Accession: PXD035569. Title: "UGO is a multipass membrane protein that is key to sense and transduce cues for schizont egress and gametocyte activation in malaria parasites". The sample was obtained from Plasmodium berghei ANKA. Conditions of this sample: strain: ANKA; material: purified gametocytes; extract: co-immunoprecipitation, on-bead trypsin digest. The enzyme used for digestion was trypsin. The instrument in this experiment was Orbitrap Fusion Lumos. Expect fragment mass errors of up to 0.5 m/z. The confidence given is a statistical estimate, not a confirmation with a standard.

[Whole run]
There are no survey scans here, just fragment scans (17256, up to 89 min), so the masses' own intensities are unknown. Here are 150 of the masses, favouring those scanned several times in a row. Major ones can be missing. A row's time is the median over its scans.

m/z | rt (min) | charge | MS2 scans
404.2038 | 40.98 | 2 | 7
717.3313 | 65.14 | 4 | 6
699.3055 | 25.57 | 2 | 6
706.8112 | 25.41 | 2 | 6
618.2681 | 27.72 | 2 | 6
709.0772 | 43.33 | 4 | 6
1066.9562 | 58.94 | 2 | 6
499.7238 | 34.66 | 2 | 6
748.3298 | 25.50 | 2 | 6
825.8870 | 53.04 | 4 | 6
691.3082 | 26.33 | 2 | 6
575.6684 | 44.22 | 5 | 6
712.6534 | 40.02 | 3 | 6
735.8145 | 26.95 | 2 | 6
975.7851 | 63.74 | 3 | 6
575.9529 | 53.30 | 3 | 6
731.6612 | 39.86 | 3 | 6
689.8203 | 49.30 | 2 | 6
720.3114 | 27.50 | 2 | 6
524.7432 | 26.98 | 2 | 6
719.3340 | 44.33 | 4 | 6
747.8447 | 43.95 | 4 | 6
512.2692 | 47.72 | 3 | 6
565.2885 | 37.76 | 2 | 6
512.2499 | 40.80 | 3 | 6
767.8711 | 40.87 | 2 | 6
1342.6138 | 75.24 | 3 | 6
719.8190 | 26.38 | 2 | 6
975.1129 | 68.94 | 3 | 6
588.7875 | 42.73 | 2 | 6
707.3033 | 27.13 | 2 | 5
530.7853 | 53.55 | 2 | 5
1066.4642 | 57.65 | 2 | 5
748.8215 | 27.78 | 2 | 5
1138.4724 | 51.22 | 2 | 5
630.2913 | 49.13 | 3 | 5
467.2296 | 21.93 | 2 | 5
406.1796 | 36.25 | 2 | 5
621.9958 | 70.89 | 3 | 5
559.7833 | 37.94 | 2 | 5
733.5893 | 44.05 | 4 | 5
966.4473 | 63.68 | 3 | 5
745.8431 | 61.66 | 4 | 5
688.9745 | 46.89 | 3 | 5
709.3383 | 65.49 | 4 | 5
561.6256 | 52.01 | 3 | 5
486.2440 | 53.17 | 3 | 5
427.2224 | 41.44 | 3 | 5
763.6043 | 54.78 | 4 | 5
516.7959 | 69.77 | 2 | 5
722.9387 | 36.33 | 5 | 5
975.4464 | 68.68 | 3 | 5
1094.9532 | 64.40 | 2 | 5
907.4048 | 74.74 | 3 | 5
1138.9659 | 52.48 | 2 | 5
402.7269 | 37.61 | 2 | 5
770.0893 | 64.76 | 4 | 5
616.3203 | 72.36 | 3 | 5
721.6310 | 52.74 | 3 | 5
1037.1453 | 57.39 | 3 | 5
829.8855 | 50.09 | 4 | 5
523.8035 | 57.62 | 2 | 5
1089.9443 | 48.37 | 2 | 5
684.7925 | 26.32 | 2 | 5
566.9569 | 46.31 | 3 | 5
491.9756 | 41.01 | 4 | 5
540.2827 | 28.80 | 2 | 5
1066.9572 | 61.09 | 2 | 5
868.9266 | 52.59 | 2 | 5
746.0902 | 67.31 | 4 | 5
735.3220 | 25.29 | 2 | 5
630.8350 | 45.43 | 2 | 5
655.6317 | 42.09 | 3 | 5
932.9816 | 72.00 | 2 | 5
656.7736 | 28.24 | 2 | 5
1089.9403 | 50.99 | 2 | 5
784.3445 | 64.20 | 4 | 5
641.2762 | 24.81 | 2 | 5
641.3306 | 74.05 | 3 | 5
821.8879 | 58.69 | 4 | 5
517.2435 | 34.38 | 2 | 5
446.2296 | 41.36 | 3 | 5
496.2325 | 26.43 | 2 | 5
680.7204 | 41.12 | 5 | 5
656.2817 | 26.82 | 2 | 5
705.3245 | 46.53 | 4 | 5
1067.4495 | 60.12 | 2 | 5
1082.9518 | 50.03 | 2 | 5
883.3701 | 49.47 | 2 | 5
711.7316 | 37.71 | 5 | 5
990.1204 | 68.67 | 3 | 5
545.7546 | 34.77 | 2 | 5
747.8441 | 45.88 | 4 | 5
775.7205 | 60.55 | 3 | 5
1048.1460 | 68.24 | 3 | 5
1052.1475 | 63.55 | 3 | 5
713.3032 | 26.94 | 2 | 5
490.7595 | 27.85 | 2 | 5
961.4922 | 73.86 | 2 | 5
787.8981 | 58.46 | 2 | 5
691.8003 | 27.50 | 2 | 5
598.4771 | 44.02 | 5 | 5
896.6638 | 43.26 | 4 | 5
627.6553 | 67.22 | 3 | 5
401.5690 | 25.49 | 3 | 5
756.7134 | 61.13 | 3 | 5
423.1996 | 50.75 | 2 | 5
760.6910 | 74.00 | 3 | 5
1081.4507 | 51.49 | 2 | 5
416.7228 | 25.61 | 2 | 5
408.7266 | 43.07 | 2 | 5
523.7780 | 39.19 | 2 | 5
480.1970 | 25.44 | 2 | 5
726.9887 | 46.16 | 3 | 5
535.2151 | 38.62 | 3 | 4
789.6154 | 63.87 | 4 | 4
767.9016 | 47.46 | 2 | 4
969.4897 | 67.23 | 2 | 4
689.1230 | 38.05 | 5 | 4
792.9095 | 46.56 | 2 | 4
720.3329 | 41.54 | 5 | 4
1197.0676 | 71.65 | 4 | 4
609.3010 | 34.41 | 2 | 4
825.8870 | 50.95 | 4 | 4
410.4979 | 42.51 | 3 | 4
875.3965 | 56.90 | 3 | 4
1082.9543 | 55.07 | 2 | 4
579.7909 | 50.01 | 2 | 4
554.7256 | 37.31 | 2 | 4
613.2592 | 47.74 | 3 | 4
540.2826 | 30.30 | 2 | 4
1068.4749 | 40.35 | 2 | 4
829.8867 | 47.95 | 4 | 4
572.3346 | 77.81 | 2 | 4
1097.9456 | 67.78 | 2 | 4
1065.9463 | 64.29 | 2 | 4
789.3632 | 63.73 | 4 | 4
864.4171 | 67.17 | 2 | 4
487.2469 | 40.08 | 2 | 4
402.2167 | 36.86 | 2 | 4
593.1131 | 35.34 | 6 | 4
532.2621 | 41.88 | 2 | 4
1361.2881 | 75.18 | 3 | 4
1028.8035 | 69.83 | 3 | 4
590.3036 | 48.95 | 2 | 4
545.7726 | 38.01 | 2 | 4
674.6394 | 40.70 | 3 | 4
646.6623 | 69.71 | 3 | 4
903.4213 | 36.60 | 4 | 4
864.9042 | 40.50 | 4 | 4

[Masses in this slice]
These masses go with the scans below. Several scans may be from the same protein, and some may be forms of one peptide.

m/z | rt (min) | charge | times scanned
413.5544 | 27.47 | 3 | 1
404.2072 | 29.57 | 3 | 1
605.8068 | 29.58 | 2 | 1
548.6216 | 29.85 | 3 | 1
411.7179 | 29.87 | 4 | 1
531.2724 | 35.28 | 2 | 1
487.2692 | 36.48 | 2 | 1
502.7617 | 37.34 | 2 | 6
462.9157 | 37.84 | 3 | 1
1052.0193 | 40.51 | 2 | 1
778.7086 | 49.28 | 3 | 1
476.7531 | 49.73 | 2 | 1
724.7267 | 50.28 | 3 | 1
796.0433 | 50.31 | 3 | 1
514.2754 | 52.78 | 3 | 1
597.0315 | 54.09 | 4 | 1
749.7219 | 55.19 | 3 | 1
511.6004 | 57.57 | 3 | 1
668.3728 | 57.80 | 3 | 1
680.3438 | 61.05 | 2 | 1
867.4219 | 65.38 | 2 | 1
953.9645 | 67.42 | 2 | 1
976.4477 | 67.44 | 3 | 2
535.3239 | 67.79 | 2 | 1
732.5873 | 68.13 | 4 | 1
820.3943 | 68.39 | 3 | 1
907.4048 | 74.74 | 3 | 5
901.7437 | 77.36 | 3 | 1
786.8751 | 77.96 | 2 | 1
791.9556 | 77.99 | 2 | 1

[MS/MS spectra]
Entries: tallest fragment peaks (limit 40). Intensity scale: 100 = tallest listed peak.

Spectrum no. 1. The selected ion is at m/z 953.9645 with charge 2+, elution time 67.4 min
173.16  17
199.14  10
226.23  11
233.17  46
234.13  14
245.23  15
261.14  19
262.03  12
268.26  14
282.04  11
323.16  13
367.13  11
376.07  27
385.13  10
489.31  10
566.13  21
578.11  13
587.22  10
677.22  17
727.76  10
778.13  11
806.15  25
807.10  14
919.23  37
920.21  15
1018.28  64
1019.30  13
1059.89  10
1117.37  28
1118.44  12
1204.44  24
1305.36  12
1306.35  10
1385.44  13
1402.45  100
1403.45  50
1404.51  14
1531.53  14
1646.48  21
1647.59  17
Possible identities: {"FIDEPTSVVLEVC[Carbamidomethyl]NER": 0.99}
Source protein: Erythrocyte membrane antigen 1 (PBANKA_1000600, A0A509AKD8)
What each peak is: 233.17 is a2+, 261.14 is b2+, 376.07 is b3+, 578.11 is y4+, 677.22 is y5+, 806.15 is y6+, 807.10 is y6+ iso1, 919.23 is y7+, 920.21 is y7+ iso1, 1018.28 is y8+, 1019.30 is y8+ iso1, 1117.37 is y9+, 1118.44 is y9+ iso1, 1204.44 is y10+, 1305.36 is y11+, 1306.35 is y11+ iso1, 1385.44 is y12-NH3+, 1402.45 is y12+, 1403.45 is y12+ iso1, 1531.53 is y13+, 1646.48 is y14+, 1647.59 is y14+ iso1

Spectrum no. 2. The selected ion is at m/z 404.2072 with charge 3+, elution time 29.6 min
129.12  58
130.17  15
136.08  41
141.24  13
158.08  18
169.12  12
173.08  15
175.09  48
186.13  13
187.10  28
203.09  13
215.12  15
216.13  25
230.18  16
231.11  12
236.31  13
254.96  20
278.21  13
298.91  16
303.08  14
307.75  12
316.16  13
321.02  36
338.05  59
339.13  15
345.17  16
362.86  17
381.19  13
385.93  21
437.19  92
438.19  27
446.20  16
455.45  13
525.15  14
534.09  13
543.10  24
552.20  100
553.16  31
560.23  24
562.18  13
Possible identities: {"SKTENVDVYR": 0.99}
Source protein: P-type sodium-transporting ATPase4 (PBANKA_0610400, A0A509AJJ3)
What each peak is: 136.08 is immonium Y, 158.08 is y1-NH3+, 175.09 is y1+, 216.13 is b2+, 338.05 is y2+, 437.19 is y3+, 438.19 is y3+ iso1, 446.20 is b4+, 552.20 is y4+, 553.16 is y4+ iso1, 560.23 is b5+, 562.18 is y9++

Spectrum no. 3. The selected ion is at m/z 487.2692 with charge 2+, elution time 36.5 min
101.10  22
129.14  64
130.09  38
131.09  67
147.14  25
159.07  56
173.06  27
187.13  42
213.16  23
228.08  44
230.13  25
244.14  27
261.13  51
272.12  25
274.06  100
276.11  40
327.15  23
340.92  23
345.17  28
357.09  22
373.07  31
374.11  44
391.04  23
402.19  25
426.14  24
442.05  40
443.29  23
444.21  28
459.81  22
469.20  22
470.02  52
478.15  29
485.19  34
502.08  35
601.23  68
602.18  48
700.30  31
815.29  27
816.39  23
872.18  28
Possible identities: {"TGDVVQINK": 0.99}
Source protein: Acyl-CoA synthetase, putative (PBANKA_0311800, A0A509AFV1)
What each peak is: 131.09 is a2+, 147.14 is y1+, 159.07 is b2+, 244.14 is y2-NH3+, 261.13 is y2+, 274.06 is b3+, 357.09 is y3-NH3+, 373.07 is b4+, 374.11 is y3+, 478.15 is parent-H2O++, 502.08 is y4+, 601.23 is y5+, 700.30 is y6+, 815.29 is y7+, 872.18 is y8+

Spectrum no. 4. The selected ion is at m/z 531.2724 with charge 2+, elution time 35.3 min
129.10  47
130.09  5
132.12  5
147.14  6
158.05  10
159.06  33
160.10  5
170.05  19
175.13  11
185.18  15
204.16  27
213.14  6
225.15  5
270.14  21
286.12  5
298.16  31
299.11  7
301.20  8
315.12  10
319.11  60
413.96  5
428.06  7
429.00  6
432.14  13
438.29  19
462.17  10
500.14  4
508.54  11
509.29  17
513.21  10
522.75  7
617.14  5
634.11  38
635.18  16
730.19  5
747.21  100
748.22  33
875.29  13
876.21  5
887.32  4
Possible identities: {"WKID[Carbamidomethyl]GTER": 0.65, "WKIDGTE[Carbamidomethyl]R": 0.05}
Positional isomers that this scan does not fully resolve.
What each peak is (top candidate): 158.05 is y1-NH3+, 175.13 is y1+, 286.12 is y2-H2O+, 298.16 is b2-NH3+, 315.12 is b2+, 428.06 is b3+, 438.29 is y7++, 462.17 is y4+, 617.14 is y5-NH3+, 634.11 is y5+, 635.18 is y5+ iso1, 747.21 is y6+, 748.22 is y6+ iso1, 875.29 is y7+, 876.21 is y7+ iso1, 887.32 is b7+

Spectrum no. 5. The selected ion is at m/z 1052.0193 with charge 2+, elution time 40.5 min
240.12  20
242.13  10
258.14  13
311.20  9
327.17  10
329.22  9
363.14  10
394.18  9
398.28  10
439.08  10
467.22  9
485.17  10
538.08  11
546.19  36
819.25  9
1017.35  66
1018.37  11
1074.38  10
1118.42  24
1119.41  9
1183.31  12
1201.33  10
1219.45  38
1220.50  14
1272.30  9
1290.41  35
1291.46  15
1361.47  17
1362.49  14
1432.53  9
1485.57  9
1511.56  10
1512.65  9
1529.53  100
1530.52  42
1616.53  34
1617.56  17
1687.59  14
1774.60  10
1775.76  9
Possible identities: {"GVTASASPAAATTPTSADAATQR": 0.99}
Source protein: Merozoite surface protein 1 (PBANKA_0831000, A0A509ALB2)
What each peak is: 240.12 is b3-H2O+, 258.14 is b3+, 329.22 is b4+, 546.19 is y5+, 819.25 is y8+, 1017.35 is y10+, 1018.37 is y10+ iso1, 1118.42 is y11+, 1119.41 is y11+ iso1, 1183.31 is b14+, 1201.33 is y12-H2O+, 1219.45 is y12+, 1220.50 is y12+ iso1, 1272.30 is y13-H2O+, 1290.41 is y13+, 1291.46 is y13+ iso1, 1361.47 is y14+, 1362.49 is y14+ iso1, 1432.53 is y15+, 1511.56 is y16-H2O+, 1512.65 is y16-H2O+ iso1, 1529.53 is y16+, 1530.52 is y16+ iso1, 1616.53 is y17+, 1617.56 is y17+ iso1, 1687.59 is y18+, 1774.60 is y19+, 1775.76 is y19+ iso1

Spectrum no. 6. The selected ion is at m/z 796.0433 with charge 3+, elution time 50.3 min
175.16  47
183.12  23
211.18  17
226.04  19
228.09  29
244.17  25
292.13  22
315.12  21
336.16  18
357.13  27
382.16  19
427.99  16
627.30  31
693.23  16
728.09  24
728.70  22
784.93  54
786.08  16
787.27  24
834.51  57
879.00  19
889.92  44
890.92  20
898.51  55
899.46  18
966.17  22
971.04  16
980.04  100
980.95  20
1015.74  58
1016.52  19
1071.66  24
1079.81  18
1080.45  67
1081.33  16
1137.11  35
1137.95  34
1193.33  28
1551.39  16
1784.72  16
Possible identities: {"INEAYQVLSDEEKREEYDR": 0.99}
Source protein: DnaJ protein, putative (PBANKA_1224200, A0A509ANU3)
What each peak is: 175.16 is y1+, 211.18 is b2-NH3+, 228.09 is b2+, 357.13 is b3+, 427.99 is b4+, 627.30 is y9++, 693.23 is y5-H2O+, 728.09 is y11++, 784.93 is y12++, 834.51 is y13++, 898.51 is y14++, 971.04 is y15-H2O++, 980.04 is y15++, 1015.74 is y16++, 1080.45 is y17++, 1137.11 is y18++

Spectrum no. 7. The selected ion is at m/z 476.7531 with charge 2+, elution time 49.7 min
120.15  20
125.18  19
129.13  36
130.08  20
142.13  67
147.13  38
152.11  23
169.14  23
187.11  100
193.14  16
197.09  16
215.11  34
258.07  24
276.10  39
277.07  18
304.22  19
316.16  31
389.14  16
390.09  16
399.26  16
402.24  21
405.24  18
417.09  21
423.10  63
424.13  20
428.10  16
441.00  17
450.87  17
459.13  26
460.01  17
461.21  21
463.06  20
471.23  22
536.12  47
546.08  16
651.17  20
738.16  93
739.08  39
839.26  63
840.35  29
Possible identities: {"LTSDIFEK": 0.99}
Source protein: Merozoite surface protein 1 (PBANKA_0831000, A0A509ALB2)
What each peak is: 120.15 is immonium F, 129.13 is y1-H2O+, 147.13 is y1+, 187.11 is a2+, 197.09 is b2-H2O+, 215.11 is b2+, 258.07 is y2-H2O+, 276.10 is y2+, 417.09 is b4+, 423.10 is y3+, 424.13 is y3+ iso1, 536.12 is y4+, 651.17 is y5+, 738.16 is y6+, 739.08 is y6+ iso1, 839.26 is y7+, 840.35 is y7+ iso1

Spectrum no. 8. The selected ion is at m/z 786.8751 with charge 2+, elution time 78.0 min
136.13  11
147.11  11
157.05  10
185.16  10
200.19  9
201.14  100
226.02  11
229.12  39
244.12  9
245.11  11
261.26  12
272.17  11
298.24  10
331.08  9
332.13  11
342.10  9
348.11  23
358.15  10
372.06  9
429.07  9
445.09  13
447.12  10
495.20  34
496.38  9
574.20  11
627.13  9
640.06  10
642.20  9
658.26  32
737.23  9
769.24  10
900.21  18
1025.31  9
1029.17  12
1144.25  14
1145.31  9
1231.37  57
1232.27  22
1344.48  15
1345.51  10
Possible identities: {"DIISDEIEYFSNK": 0.99}
Source protein: Merozoite surface protein 1 (PBANKA_0831000, A0A509ALB2)
What each peak is: 136.13 is immonium Y, 147.11 is y1+, 201.14 is a2+, 229.12 is b2+, 244.12 is y2-NH3+, 261.26 is y2+, 331.08 is y3-NH3+, 342.10 is b3+, 348.11 is y3+, 429.07 is b4+, 495.20 is y4+, 496.38 is y4+ iso1, 658.26 is y5+, 769.24 is y6-H2O+, 900.21 is y7+, 1144.25 is y9+, 1145.31 is y9+ iso1, 1231.37 is y10+, 1232.27 is y10+ iso1, 1344.48 is y11+, 1345.51 is y11+ iso1

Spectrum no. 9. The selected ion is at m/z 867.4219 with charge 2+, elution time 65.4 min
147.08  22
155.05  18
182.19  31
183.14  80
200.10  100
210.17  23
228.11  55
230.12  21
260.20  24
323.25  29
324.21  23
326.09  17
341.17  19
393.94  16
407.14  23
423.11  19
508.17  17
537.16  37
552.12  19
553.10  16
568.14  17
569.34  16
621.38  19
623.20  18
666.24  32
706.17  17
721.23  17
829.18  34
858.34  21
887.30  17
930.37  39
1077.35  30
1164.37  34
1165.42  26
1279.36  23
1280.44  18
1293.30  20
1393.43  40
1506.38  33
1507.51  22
Possible identities: {"QVLNDSFTYENYLK": 0.99}
Source protein: DnaJ protein, putative (PBANKA_1224200, A0A509ANU3)
What each peak is: 147.08 is y1+, 200.10 is a2+, 210.17 is b2-H2O+, 228.11 is b2+, 260.20 is y2+, 323.25 is b3-H2O+, 341.17 is b3+, 423.11 is y3+, 537.16 is y4+, 552.12 is b5-H2O+, 666.24 is y5+, 829.18 is y6+, 858.34 is parent-H2O++, 887.30 is b8-H2O+, 930.37 is y7+, 1077.35 is y8+, 1164.37 is y9+, 1165.42 is y9+ iso1, 1279.36 is y10+, 1280.44 is y10+ iso1, 1293.30 is b11-H2O+, 1393.43 is y11+, 1506.38 is y12+, 1507.51 is y12+ iso1

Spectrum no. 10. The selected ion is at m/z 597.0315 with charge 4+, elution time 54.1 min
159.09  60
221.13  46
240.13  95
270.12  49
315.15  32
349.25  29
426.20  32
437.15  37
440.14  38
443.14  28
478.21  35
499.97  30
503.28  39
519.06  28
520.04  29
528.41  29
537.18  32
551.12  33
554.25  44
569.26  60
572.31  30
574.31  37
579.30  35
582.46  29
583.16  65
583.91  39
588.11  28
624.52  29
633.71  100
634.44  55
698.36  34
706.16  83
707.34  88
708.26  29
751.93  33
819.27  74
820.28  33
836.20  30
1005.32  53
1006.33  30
Possible identities: {"EKWQQGNTFTC[Carbamidomethyl]SVLHEGLHN": 0.99}
What each peak is: 159.09 is immonium W, 270.12 is y2+, 440.14 is y4+, 503.28 is y9++, 569.26 is y5+, 572.31 is b4+, 583.16 is y10++, 633.71 is y11++, 706.16 is y6+, 707.34 is y12++, 751.93 is b19+++, 819.27 is y7+, 820.28 is y7+ iso1, 1005.32 is y9+, 1006.33 is y9+ iso1

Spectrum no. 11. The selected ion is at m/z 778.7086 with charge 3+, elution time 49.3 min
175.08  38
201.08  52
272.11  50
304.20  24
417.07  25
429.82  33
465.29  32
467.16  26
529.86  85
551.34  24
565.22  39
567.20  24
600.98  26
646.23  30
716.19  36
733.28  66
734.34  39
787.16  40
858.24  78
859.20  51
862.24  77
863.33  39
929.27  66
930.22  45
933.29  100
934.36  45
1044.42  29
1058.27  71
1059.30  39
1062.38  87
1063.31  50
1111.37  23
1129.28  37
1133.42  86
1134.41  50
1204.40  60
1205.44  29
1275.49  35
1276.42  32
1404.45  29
Possible identities: {"KAEEEEAAAEAAAEAESTKIER with an M+1 precursor": 0.99}
Source protein: DnaJ protein, putative (PBANKA_1224200, A0A509ANU3)
What each peak is: 175.08 is y1+, 304.20 is y2+, 417.07 is y3+, 429.82 is b8++, 465.29 is b9++, 467.16 is y8++, 529.86 is b10++, 565.22 is b11++, 567.20 is y10++, 600.98 is b12++, 646.23 is y5+, 716.19 is b6+, 733.28 is y6+, 734.34 is y6+ iso1, 787.16 is b7+, 858.24 is b8+, 859.20 is b8+ iso1, 862.24 is y7+, 863.33 is y7+ iso1, 929.27 is b9+, 930.22 is b9+ iso1, 933.29 is y8+, 934.36 is y8+ iso1, 1044.42 is y9-H2O+, 1058.27 is b10+, 1059.30 is b10+ iso1, 1062.38 is y9+, 1063.31 is y9+ iso1, 1111.37 is b11-H2O+, 1129.28 is b11+, 1133.42 is y10+, 1134.41 is y10+ iso1, 1204.40 is y11+, 1205.44 is y11+ iso1, 1275.49 is y12+, 1276.42 is y12+ iso1, 1404.45 is y13+

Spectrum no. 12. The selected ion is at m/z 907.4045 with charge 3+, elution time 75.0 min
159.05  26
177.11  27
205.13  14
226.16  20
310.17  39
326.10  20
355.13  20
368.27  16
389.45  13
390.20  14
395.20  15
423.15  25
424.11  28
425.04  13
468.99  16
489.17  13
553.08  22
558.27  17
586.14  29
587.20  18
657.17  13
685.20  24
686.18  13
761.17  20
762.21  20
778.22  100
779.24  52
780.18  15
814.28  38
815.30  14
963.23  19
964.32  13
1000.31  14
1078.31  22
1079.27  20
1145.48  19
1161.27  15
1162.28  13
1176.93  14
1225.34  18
Possible identities: {"GFYPPDIYVEWQM[Oxidation]N[Deamidated]GQPQENYK": 0.40, "GFYPPDIYVEWQM[Oxidation]NGQPQEN[Deamidated]YK": 0.25, "GFYPPDIYVEWQM[Oxidation]NGQPQ[Deamidated]ENYK": 0.15}
Positional isomers that this scan does not fully resolve.
What each peak is (top candidate): 159.05 is immonium W, 310.17 is y2+, 424.11 is y3+, 553.08 is y4+, 761.17 is y6-NH3+ or y12-H2O++, 762.21 is a7+, 778.22 is y6+, 779.24 is y6+ iso1, 963.23 is y8+, 964.32 is y8+ iso1, 1078.31 is y9+, 1176.93 is y19++, 1225.34 is y10+

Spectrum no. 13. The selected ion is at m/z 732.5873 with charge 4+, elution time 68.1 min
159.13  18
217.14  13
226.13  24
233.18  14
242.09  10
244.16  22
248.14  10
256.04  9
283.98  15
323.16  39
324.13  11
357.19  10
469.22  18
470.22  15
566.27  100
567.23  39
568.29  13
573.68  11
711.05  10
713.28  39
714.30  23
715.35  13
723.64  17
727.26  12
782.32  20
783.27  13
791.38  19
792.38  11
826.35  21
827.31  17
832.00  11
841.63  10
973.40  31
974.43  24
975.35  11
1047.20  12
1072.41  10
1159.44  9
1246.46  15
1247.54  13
Possible identities: {"C[Carbamidomethyl]GGDC[Carbamidomethyl]KPC[Carbamidomethyl]IC[Carbamidomethyl]TGSEVSSVFIFPPKPK": 0.90}
What each peak is: 244.16 is y2+, 357.19 is y6++, 469.22 is y4+, 566.27 is y5+, 567.23 is y5+ iso1, 713.28 is y6+, 714.30 is y6+ iso1, 727.26 is b13++, 826.35 is y7+, 973.40 is y8+, 974.43 is y8+ iso1, 1072.41 is y9+, 1159.44 is y10+, 1246.46 is y11+, 1247.54 is y11+ iso1

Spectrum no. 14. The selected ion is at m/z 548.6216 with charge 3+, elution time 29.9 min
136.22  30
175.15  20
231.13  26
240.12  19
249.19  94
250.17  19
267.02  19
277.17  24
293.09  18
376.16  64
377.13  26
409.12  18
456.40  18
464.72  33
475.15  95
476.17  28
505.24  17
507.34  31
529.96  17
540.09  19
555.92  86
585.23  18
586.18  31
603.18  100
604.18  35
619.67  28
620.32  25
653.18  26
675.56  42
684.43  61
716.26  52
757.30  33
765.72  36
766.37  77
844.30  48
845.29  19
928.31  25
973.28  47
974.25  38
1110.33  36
Possible identities: {"LYEKHEQIQVSNR": 0.99}
Source protein: Merozoite surface protein 1 (PBANKA_0831000, A0A509ALB2)
What each peak is: 175.15 is y1+, 277.17 is b2+, 376.16 is y3+, 464.72 is b7++, 475.15 is y4+, 476.17 is y4+ iso1, 555.92 is y9++, 585.23 is b9++ or y5-H2O+, 586.18 is y5-NH3+, 603.18 is y5+, 604.18 is y5+ iso1, 619.67 is y10++, 653.18 is b5-H2O+, 684.43 is y11++, 716.26 is y6+, 766.37 is y12++, 844.30 is y7+, 845.29 is y7+ iso1, 928.31 is b7+, 973.28 is y8+, 1110.33 is y9+

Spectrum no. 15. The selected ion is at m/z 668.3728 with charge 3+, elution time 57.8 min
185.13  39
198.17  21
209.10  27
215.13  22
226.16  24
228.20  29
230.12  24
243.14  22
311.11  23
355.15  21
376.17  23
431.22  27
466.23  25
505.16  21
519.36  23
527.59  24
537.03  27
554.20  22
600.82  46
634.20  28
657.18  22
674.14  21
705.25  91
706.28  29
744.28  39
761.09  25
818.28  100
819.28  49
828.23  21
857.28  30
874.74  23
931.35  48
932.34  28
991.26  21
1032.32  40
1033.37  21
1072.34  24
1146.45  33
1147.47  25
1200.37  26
Possible identities: {"NKETVTALNTLIAEETKK": 0.99}
Source protein: Merozoite surface protein 1 (PBANKA_0831000, A0A509ALB2)
What each peak is: 376.17 is y3+, 466.23 is y8++, 505.16 is y4+, 527.59 is b10-H2O++, 537.03 is b10++, 554.20 is b5-H2O+, 634.20 is y5+, 657.18 is y12-NH3++ or y12-H2O++, 705.25 is y6+, 706.28 is y6+ iso1, 744.28 is b7+, 818.28 is y7+, 819.28 is y7+ iso1, 857.28 is b8+, 931.35 is y8+, 932.34 is y8+ iso1, 1032.32 is y9+, 1033.37 is y9+ iso1, 1072.34 is b10+, 1146.45 is y10+, 1147.47 is y10+ iso1

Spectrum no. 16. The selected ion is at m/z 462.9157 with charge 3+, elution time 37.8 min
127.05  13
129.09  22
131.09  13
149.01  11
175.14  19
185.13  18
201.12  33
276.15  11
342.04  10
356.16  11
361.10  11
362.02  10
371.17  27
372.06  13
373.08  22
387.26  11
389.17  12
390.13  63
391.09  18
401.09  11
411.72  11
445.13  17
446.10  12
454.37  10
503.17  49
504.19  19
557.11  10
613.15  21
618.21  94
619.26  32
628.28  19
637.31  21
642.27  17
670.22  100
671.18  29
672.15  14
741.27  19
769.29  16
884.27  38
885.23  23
Possible identities: {"LVRDEGVDINTR": 0.99}
Source protein: DnaJ protein, putative (PBANKA_1224200, A0A509ANU3)
What each peak is: 175.14 is y1+, 185.13 is b3++ or a2+, 276.15 is y2+, 373.08 is y3-NH3+, 390.13 is y3+, 391.09 is y3+ iso1, 503.17 is y4+, 504.19 is y4+ iso1, 613.15 is b5+, 618.21 is y5+, 619.26 is y5+ iso1, 628.28 is y11-H2O++, 637.31 is y11++, 670.22 is b6+, 671.18 is b6+ iso1, 769.29 is b7+, 884.27 is b8+, 885.23 is b8+ iso1

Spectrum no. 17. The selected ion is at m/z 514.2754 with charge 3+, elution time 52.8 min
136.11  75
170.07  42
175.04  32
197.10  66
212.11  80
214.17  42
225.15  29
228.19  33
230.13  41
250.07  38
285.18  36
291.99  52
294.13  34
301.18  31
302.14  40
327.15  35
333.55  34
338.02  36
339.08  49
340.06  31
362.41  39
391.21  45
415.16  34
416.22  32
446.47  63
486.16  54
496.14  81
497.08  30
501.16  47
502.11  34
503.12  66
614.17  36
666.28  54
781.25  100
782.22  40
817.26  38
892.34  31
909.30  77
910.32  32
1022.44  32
Possible identities: {"QLNYLQDYSLRK": 0.98}
Source protein: Merozoite surface protein 1 (PBANKA_0831000, A0A509ALB2)
What each peak is: 136.11 is immonium Y, 225.15 is b2-NH3+, 391.21 is y6++, 503.12 is y4+, 666.28 is y5+, 781.25 is y6+, 782.22 is y6+ iso1, 909.30 is y7+, 910.32 is y7+ iso1, 1022.44 is y8+

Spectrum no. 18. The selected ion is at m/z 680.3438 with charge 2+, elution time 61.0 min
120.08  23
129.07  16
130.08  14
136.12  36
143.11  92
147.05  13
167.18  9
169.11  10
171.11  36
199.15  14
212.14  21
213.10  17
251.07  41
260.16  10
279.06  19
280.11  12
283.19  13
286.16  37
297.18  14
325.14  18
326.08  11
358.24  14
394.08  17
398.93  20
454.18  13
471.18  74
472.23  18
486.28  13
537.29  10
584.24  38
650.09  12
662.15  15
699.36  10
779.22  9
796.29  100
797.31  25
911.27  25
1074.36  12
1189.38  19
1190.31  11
Possible identities: {"GIDYDPDLPNLK": 0.99}
Source protein: Erythrocyte membrane antigen 1 (PBANKA_1000600, A0A509AKD8)
What each peak is: 129.07 is y1-H2O+, 136.12 is immonium Y, 143.11 is a2+, 147.05 is y1+, 171.11 is b2+, 260.16 is y2+, 286.16 is b3+, 398.93 is y7++, 454.18 is y4-NH3+, 471.18 is y4+, 472.23 is y4+ iso1, 584.24 is y5+, 699.36 is y6+, 779.22 is y7-NH3+, 796.29 is y7+, 797.31 is y7+ iso1, 911.27 is y8+, 1074.36 is y9+, 1189.38 is y10+, 1190.31 is y10+ iso1

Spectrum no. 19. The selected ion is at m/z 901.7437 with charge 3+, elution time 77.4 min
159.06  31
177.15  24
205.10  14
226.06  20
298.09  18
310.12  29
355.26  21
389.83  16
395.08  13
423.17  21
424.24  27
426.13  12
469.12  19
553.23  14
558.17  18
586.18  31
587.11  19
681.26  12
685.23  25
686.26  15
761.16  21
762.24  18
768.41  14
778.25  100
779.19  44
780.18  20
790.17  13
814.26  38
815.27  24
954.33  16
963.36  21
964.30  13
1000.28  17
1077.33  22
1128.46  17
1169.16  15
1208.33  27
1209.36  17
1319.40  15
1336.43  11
Possible identities: {"GFYPPDIYVEWQMNGQPQENYK": 0.99}
What each peak is: 159.06 is immonium W, 177.15 is a2+, 205.10 is b2+, 310.12 is y2+, 389.83 is y6++, 424.24 is y3+, 553.23 is y4+, 681.26 is y5+, 761.16 is y6-NH3+, 778.25 is y6+, 779.19 is y6+ iso1, 790.17 is b7+, 814.26 is b13++, 954.33 is b16-H2O++, 963.36 is y8+, 964.30 is y8+ iso1, 1077.33 is y9+, 1208.33 is y10+, 1209.36 is y10+ iso1, 1336.43 is y11+

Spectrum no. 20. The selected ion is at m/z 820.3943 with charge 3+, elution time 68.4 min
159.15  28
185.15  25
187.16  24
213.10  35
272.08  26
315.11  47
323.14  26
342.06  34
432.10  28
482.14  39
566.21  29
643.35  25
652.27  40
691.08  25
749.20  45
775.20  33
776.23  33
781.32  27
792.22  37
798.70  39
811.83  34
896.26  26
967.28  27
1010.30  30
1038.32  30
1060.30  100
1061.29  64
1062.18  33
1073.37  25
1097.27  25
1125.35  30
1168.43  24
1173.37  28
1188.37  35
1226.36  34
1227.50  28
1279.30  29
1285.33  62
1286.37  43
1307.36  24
Possible identities: {"KGYTPNNLGDIPDEYEGIFTSK with an M+1 precursor": 0.30, "KGYTPNN[Deamidated]LGDIPDEYEGIFTSK": 0.30, "KGYTPN[Deamidated]NLGDIPDEYEGIFTSK": 0.30}
Either deamidation, or the instrument picked a heavier isotope.
Source protein: DnaJ protein, putative (PBANKA_1224200, A0A509ANU3)
What each peak is (top candidate): 432.10 is b4-H2O+, 482.14 is y4+, 643.35 is y11++, 652.27 is y6+, 775.20 is b7+, 781.32 is y7+, 1060.30 is b10+, 1061.29 is b10+ iso1, 1073.37 is y9+, 1173.37 is b11+, 1188.37 is y10+, 1285.33 is y11+, 1286.37 is y11+ iso1

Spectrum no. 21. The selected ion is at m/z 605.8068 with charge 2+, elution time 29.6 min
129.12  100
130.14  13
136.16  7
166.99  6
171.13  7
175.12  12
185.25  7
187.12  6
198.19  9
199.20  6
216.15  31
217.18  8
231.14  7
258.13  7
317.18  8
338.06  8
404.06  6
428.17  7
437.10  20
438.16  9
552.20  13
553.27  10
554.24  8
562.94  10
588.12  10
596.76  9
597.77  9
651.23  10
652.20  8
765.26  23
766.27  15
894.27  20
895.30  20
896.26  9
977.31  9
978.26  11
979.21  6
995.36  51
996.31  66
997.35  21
The same neutral mass as scan 2, at another charge and at about the same time. The peaks in common include scan 2's b2+, y1+, y2+, y3+ and y4+.
Possible identities: {"SKTENVDVYR": 0.99}
Source protein: P-type sodium-transporting ATPase4 (PBANKA_0610400, A0A509AJJ3)
What each peak is: 136.16 is immonium Y, 175.12 is y1+, 216.15 is b2+, 338.06 is y2+, 428.17 is b4-H2O+, 437.10 is y3+, 552.20 is y4+, 596.76 is parent-H2O++, 651.23 is y5+, 765.26 is y6+, 894.27 is y7+, 977.31 is y8-H2O+, 978.26 is y8-NH3+, 979.21 is y8-NH3+ iso1, 995.36 is y8+

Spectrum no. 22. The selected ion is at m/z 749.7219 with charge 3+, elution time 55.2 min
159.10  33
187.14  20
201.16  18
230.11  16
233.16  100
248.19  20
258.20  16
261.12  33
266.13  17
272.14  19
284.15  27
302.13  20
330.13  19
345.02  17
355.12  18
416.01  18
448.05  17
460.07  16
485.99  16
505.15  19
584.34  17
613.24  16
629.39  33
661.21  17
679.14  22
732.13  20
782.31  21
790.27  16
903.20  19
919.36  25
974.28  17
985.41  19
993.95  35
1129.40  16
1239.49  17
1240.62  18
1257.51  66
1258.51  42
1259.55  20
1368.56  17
Possible identities: {"FISVDNDAQPLQHSLNIAHK": 0.90}
Source protein: Erythrocyte membrane antigen 1 (PBANKA_1000600, A0A509AKD8)
What each peak is: 233.16 is a2+, 261.12 is b2+, 266.13 is y2-H2O+, 284.15 is y2+, 330.13 is b3-H2O+, 355.12 is y3+, 460.07 is y8++, 629.39 is y11++, 782.31 is y7+, 919.36 is y8+, 993.95 is y18++, 1240.62 is y11-NH3+, 1257.51 is y11+, 1258.51 is y11+ iso1

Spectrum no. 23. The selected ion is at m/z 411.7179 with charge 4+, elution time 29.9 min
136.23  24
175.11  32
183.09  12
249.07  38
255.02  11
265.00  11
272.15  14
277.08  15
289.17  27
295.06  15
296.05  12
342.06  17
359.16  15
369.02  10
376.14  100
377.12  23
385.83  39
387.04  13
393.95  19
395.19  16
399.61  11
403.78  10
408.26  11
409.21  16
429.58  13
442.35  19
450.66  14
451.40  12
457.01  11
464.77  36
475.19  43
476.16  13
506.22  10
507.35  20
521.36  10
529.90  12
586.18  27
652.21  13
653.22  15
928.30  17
Same neutral mass as scan 14, in a different charge state and at about the same time. Recurring here: that scan's b2+, b7+, b7++, y1+, y3+ and y4+.
Possible identities: {"LYEKHEQIQVSNR": 0.99}
Source protein: Merozoite surface protein 1 (PBANKA_0831000, A0A509ALB2)
What each peak is: 175.11 is y1+, 249.07 is a2+, 277.08 is b2+, 289.17 is y2+, 359.16 is y3-NH3+ or y6++, 376.14 is y3+, 377.12 is y3+ iso1, 464.77 is b7++, 475.19 is y4+, 476.16 is y4+ iso1, 506.22 is a4+, 521.36 is b8++, 653.22 is b5-H2O+, 928.30 is b7+

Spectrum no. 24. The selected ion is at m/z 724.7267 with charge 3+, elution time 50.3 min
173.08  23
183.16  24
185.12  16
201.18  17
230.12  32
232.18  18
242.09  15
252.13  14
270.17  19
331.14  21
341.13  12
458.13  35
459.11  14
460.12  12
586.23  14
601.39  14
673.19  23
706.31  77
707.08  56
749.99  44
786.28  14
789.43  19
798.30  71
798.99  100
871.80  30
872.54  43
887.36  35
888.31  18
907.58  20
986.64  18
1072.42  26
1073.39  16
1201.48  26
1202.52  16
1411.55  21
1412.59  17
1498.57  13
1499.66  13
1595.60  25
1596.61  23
Possible identities: {"VTSAAFPSPIEK[Carbamidomethyl]TISKPEGR": 0.70, "VTSAAFPSPIE[Carbamidomethyl]KTISKPEGR": 0.15}
Positional isomers that this scan does not fully resolve.
What each peak is (top candidate): 232.18 is y2+, 331.14 is a4+, 341.13 is b4-H2O+, 458.13 is y4+, 459.11 is y4+ iso1, 586.23 is y5+, 601.39 is y10++, 673.19 is y6+, 706.31 is y12++, 749.99 is y13++, 786.28 is y7+, 789.43 is y14-H2O++, 798.30 is y14++, 871.80 is y15++, 887.36 is y8+, 888.31 is y8+ iso1, 907.58 is y16++, 986.64 is y18++, 1072.42 is y9+, 1073.39 is y9+ iso1, 1201.48 is y10+, 1202.52 is y10+ iso1, 1411.55 is y12+, 1412.59 is y12+ iso1, 1498.57 is y13+, 1499.66 is b14+, 1595.60 is y14+, 1596.61 is y14+ iso1

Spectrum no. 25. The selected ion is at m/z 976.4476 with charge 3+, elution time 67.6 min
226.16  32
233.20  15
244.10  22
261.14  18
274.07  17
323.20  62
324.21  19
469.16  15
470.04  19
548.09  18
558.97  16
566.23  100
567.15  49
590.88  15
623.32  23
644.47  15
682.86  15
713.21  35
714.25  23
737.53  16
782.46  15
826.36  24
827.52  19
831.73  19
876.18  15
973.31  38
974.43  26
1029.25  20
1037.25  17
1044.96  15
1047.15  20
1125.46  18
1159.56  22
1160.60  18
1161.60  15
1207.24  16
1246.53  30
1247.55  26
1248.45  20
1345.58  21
Same neutral mass as scan 13, at another charge. Recurring here: that scan's y2+, y4+, y5+, y6+, y7+, y8+, y10+ and y11+.
Possible identities: {"C[Carbamidomethyl]GGDC[Carbamidomethyl]KPC[Carbamidomethyl]IC[Carbamidomethyl]TGSEVSSVFIFPPKPK": 0.90}
What each peak is: 244.10 is y2+, 469.16 is y4+, 566.23 is y5+, 567.15 is y5+ iso1, 713.21 is y6+, 826.36 is y7+, 876.18 is b16-NH3++ or b16-H2O++, 973.31 is y8+, 974.43 is y8+ iso1, 1125.46 is y20++, 1159.56 is y10+, 1160.60 is y10+ iso1, 1246.53 is y11+, 1247.55 is y11+ iso1, 1345.58 is y12+

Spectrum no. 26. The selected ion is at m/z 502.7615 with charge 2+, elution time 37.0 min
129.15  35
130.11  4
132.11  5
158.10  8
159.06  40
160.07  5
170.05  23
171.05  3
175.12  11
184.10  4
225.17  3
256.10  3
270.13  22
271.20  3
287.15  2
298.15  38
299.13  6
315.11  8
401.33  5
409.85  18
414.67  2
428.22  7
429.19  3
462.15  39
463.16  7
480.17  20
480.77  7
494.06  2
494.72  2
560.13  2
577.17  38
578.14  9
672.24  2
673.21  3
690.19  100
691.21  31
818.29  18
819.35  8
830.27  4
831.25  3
Possible identities: {"WKIDGTER": 0.99}
What each peak is: 158.10 is y1-NH3+, 175.12 is y1+, 298.15 is b2-NH3+, 315.11 is b2+, 409.85 is y7++, 428.22 is b3+, 429.19 is b3+ iso1, 462.15 is y4+, 463.16 is y4+ iso1, 560.13 is y5-NH3+, 577.17 is y5+, 578.14 is y5+ iso1, 672.24 is y6-H2O+, 690.19 is y6+, 691.21 is y6+ iso1, 818.29 is y7+, 819.35 is y7+ iso1, 830.27 is b7+, 831.25 is b7+ iso1

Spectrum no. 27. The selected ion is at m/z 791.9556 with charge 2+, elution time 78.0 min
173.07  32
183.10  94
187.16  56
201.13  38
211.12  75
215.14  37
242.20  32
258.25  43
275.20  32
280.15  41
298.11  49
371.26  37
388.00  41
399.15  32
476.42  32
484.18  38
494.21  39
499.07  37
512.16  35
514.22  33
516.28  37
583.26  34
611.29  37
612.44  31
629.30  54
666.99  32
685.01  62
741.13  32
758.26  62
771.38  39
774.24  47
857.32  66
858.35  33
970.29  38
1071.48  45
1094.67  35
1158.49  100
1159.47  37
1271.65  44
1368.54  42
Possible identities: {"DVPLSTLVELQIQK": 0.99}
Source protein: Merozoite surface protein 1 (PBANKA_0831000, A0A509ALB2)
What each peak is: 215.14 is b2+, 275.20 is y2+, 388.00 is y3+, 512.16 is b5+, 516.28 is y4+, 611.29 is y5-H2O+, 629.30 is y5+, 685.01 is y12++, 758.26 is y6+, 857.32 is y7+, 858.35 is y7+ iso1, 970.29 is y8+, 1071.48 is y9+, 1158.49 is y10+, 1159.47 is y10+ iso1, 1271.65 is y11+, 1368.54 is y12+

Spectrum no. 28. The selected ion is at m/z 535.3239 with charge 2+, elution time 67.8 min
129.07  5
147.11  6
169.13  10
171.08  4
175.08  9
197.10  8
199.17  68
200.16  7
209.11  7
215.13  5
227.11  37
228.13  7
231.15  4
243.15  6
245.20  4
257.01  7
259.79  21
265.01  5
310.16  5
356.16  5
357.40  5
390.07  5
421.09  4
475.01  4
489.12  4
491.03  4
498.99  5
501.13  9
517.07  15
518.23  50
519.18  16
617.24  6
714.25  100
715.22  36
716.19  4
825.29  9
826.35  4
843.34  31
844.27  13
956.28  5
Possible identities: {"LLEPVPFVR": 0.99}
Source protein: 40S ribosomal protein S19, putative (PBANKA_0522800, A0A509AGL9)
What each peak is: 175.08 is y1+, 199.17 is a2+, 209.11 is b2-H2O+, 227.11 is b2+, 257.01 is y2-NH3+, 259.79 is y4++, 356.16 is b3+, 421.09 is y3+, 501.13 is y4-NH3+, 518.23 is y4+, 519.18 is y4+ iso1, 617.24 is y5+, 714.25 is y6+, 715.22 is y6+ iso1, 843.34 is y7+, 844.27 is y7+ iso1

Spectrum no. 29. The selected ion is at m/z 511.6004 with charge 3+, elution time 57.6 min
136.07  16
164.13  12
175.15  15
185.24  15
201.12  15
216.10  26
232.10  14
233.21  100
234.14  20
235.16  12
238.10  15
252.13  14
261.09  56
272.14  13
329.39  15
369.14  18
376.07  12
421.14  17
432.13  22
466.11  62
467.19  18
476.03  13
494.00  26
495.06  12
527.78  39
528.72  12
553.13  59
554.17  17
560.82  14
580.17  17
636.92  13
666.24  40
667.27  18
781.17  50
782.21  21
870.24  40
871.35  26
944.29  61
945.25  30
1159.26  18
Possible identities: {"LFLSQYDISPHGR": 0.99}
Source protein: Skeleton-binding protein 1 (PBANKA_1101300, A0A509ALH3)
What each peak is: 136.07 is immonium Y, 185.24 is y3++, 232.10 is y2+, 261.09 is b2+ or y7+++, 369.14 is y3+, 466.11 is y4+, 467.19 is y4+ iso1, 527.78 is y9-H2O++, 553.13 is y5+, 554.17 is y5+ iso1, 580.17 is y10++, 636.92 is y11++, 666.24 is y6+, 667.27 is y6+ iso1, 781.17 is y7+, 782.21 is y7+ iso1, 944.29 is y8+, 945.25 is y8+ iso1

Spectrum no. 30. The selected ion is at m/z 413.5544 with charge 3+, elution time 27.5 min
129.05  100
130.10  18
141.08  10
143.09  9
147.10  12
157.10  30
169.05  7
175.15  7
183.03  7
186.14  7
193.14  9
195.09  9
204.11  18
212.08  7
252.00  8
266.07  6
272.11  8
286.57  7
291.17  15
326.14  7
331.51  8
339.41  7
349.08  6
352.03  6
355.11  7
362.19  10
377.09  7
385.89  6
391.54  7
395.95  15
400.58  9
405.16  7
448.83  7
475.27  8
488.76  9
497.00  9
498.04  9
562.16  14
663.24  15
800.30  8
Possible identities: {"GVAPNHTSLASGK": 0.99}
Source protein: 40S ribosomal protein S19, putative (PBANKA_0522800, A0A509AGL9)
What each peak is: 129.05 is a2+ or y1-H2O+, 147.10 is y1+, 157.10 is b2+, 186.14 is y2-H2O+, 204.11 is y2+, 291.17 is y3+, 339.41 is b7++, 362.19 is y4+, 400.58 is y8++, 448.83 is y9-H2O++, 475.27 is y5+, 562.16 is y6+, 663.24 is y7+, 800.30 is y8+

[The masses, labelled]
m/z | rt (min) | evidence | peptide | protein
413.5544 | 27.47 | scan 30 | GVAPNHTSLASGK | 40S ribosomal protein S19, putative (A0A509AGL9)
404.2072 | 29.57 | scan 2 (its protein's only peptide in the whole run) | SKTENVDVYR | P-type sodium-transporting ATPase4 (A0A509AJJ3) (rests on one peptide)
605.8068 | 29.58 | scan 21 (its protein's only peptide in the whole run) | SKTENVDVYR | P-type sodium-transporting ATPase4 (A0A509AJJ3) (rests on one peptide)
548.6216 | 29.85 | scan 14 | LYEKHEQIQVSNR | Merozoite surface protein 1 (A0A509ALB2)
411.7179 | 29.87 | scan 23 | LYEKHEQIQVSNR | Merozoite surface protein 1 (A0A509ALB2)
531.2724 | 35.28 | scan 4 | WKID[Carbamidomethyl]GTER (uncertain) | -
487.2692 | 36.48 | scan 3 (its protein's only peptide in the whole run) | TGDVVQINK | Acyl-CoA synthetase, putative (A0A509AFV1) (rests on one peptide)
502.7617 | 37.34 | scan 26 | WKIDGTER | -
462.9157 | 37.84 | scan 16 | LVRDEGVDINTR | DnaJ protein, putative (A0A509ANU3)
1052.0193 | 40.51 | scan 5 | GVTASASPAAATTPTSADAATQR | Merozoite surface protein 1 (A0A509ALB2)
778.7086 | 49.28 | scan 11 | KAEEEEAAAEAAAEAESTKIER with an M+1 precursor | DnaJ protein, putative (A0A509ANU3)
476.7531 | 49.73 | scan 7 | LTSDIFEK | Merozoite surface protein 1 (A0A509ALB2)
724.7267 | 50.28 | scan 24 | VTSAAFPSPIEK[Carbamidomethyl]TISKPEGR (site uncertain) | -
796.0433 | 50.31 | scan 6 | INEAYQVLSDEEKREEYDR | DnaJ protein, putative (A0A509ANU3)
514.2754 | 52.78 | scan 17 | QLNYLQDYSLRK | Merozoite surface protein 1 (A0A509ALB2)
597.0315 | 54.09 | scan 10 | EKWQQGNTFTC[Carbamidomethyl]SVLHEGLHN | -
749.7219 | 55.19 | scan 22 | FISVDNDAQPLQHSLNIAHK | Erythrocyte membrane antigen 1 (A0A509AKD8)
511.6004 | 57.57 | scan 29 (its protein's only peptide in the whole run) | LFLSQYDISPHGR | Skeleton-binding protein 1 (A0A509ALH3) (rests on one peptide)
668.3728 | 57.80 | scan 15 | NKETVTALNTLIAEETKK | Merozoite surface protein 1 (A0A509ALB2)
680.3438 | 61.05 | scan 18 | GIDYDPDLPNLK | Erythrocyte membrane antigen 1 (A0A509AKD8)
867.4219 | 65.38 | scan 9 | QVLNDSFTYENYLK | DnaJ protein, putative (A0A509ANU3)
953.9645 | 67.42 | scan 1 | FIDEPTSVVLEVC[Carbamidomethyl]NER | Erythrocyte membrane antigen 1 (A0A509AKD8)
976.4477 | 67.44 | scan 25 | C[Carbamidomethyl]GGDC[Carbamidomethyl]KPC[Carbamidomethyl]IC[Carbamidomethyl]TGSEVSSVFIFPPKPK | -
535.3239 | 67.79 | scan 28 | LLEPVPFVR | 40S ribosomal protein S19, putative (A0A509AGL9)
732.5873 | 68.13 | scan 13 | C[Carbamidomethyl]GGDC[Carbamidomethyl]KPC[Carbamidomethyl]IC[Carbamidomethyl]TGSEVSSVFIFPPKPK | -
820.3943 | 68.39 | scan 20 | KGYTPNNLGDIPDEYEGIFTSK with an M+1 precursor (uncertain) | DnaJ protein, putative (A0A509ANU3)
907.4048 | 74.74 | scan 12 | GFYPPDIYVEWQM[Oxidation]N[Deamidated]GQPQENYK (site uncertain) | -
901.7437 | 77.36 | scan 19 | GFYPPDIYVEWQMNGQPQENYK | -
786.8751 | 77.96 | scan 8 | DIISDEIEYFSNK | Merozoite surface protein 1 (A0A509ALB2)
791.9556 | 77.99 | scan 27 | DVPLSTLVELQIQK | Merozoite surface protein 1 (A0A509ALB2)

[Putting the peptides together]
- Scans 1, 18 and 22: 3 peptides of Erythrocyte membrane antigen 1 (PBANKA_1000600, A0A509AKD8). These scans cover residues 58-85 and 136-155 of its 319 residues.
- Scans 5, 7, 8, 14, 15, 17, 23 and 27: 7 peptides of Merozoite surface protein 1 (PBANKA_0831000, A0A509ALB2). These scans cover residues 187-204, 550-557, 590-614, 641-654, 1164-1176 and 1338-1360 of its 1791 residues.
- Scans 6, 9, 11, 16 and 20: 5 peptides of DnaJ protein, putative (PBANKA_1224200, A0A509ANU3). These scans cover residues 144-165, 304-317, 396-414, 724-735 and 781-802 of its 816 residues.
- Scans 28 and 30: 2 peptides of 40S ribosomal protein S19, putative (PBANKA_0522800, A0A509AGL9). These scans cover residues 16-24 and 109-121 of its 172 residues.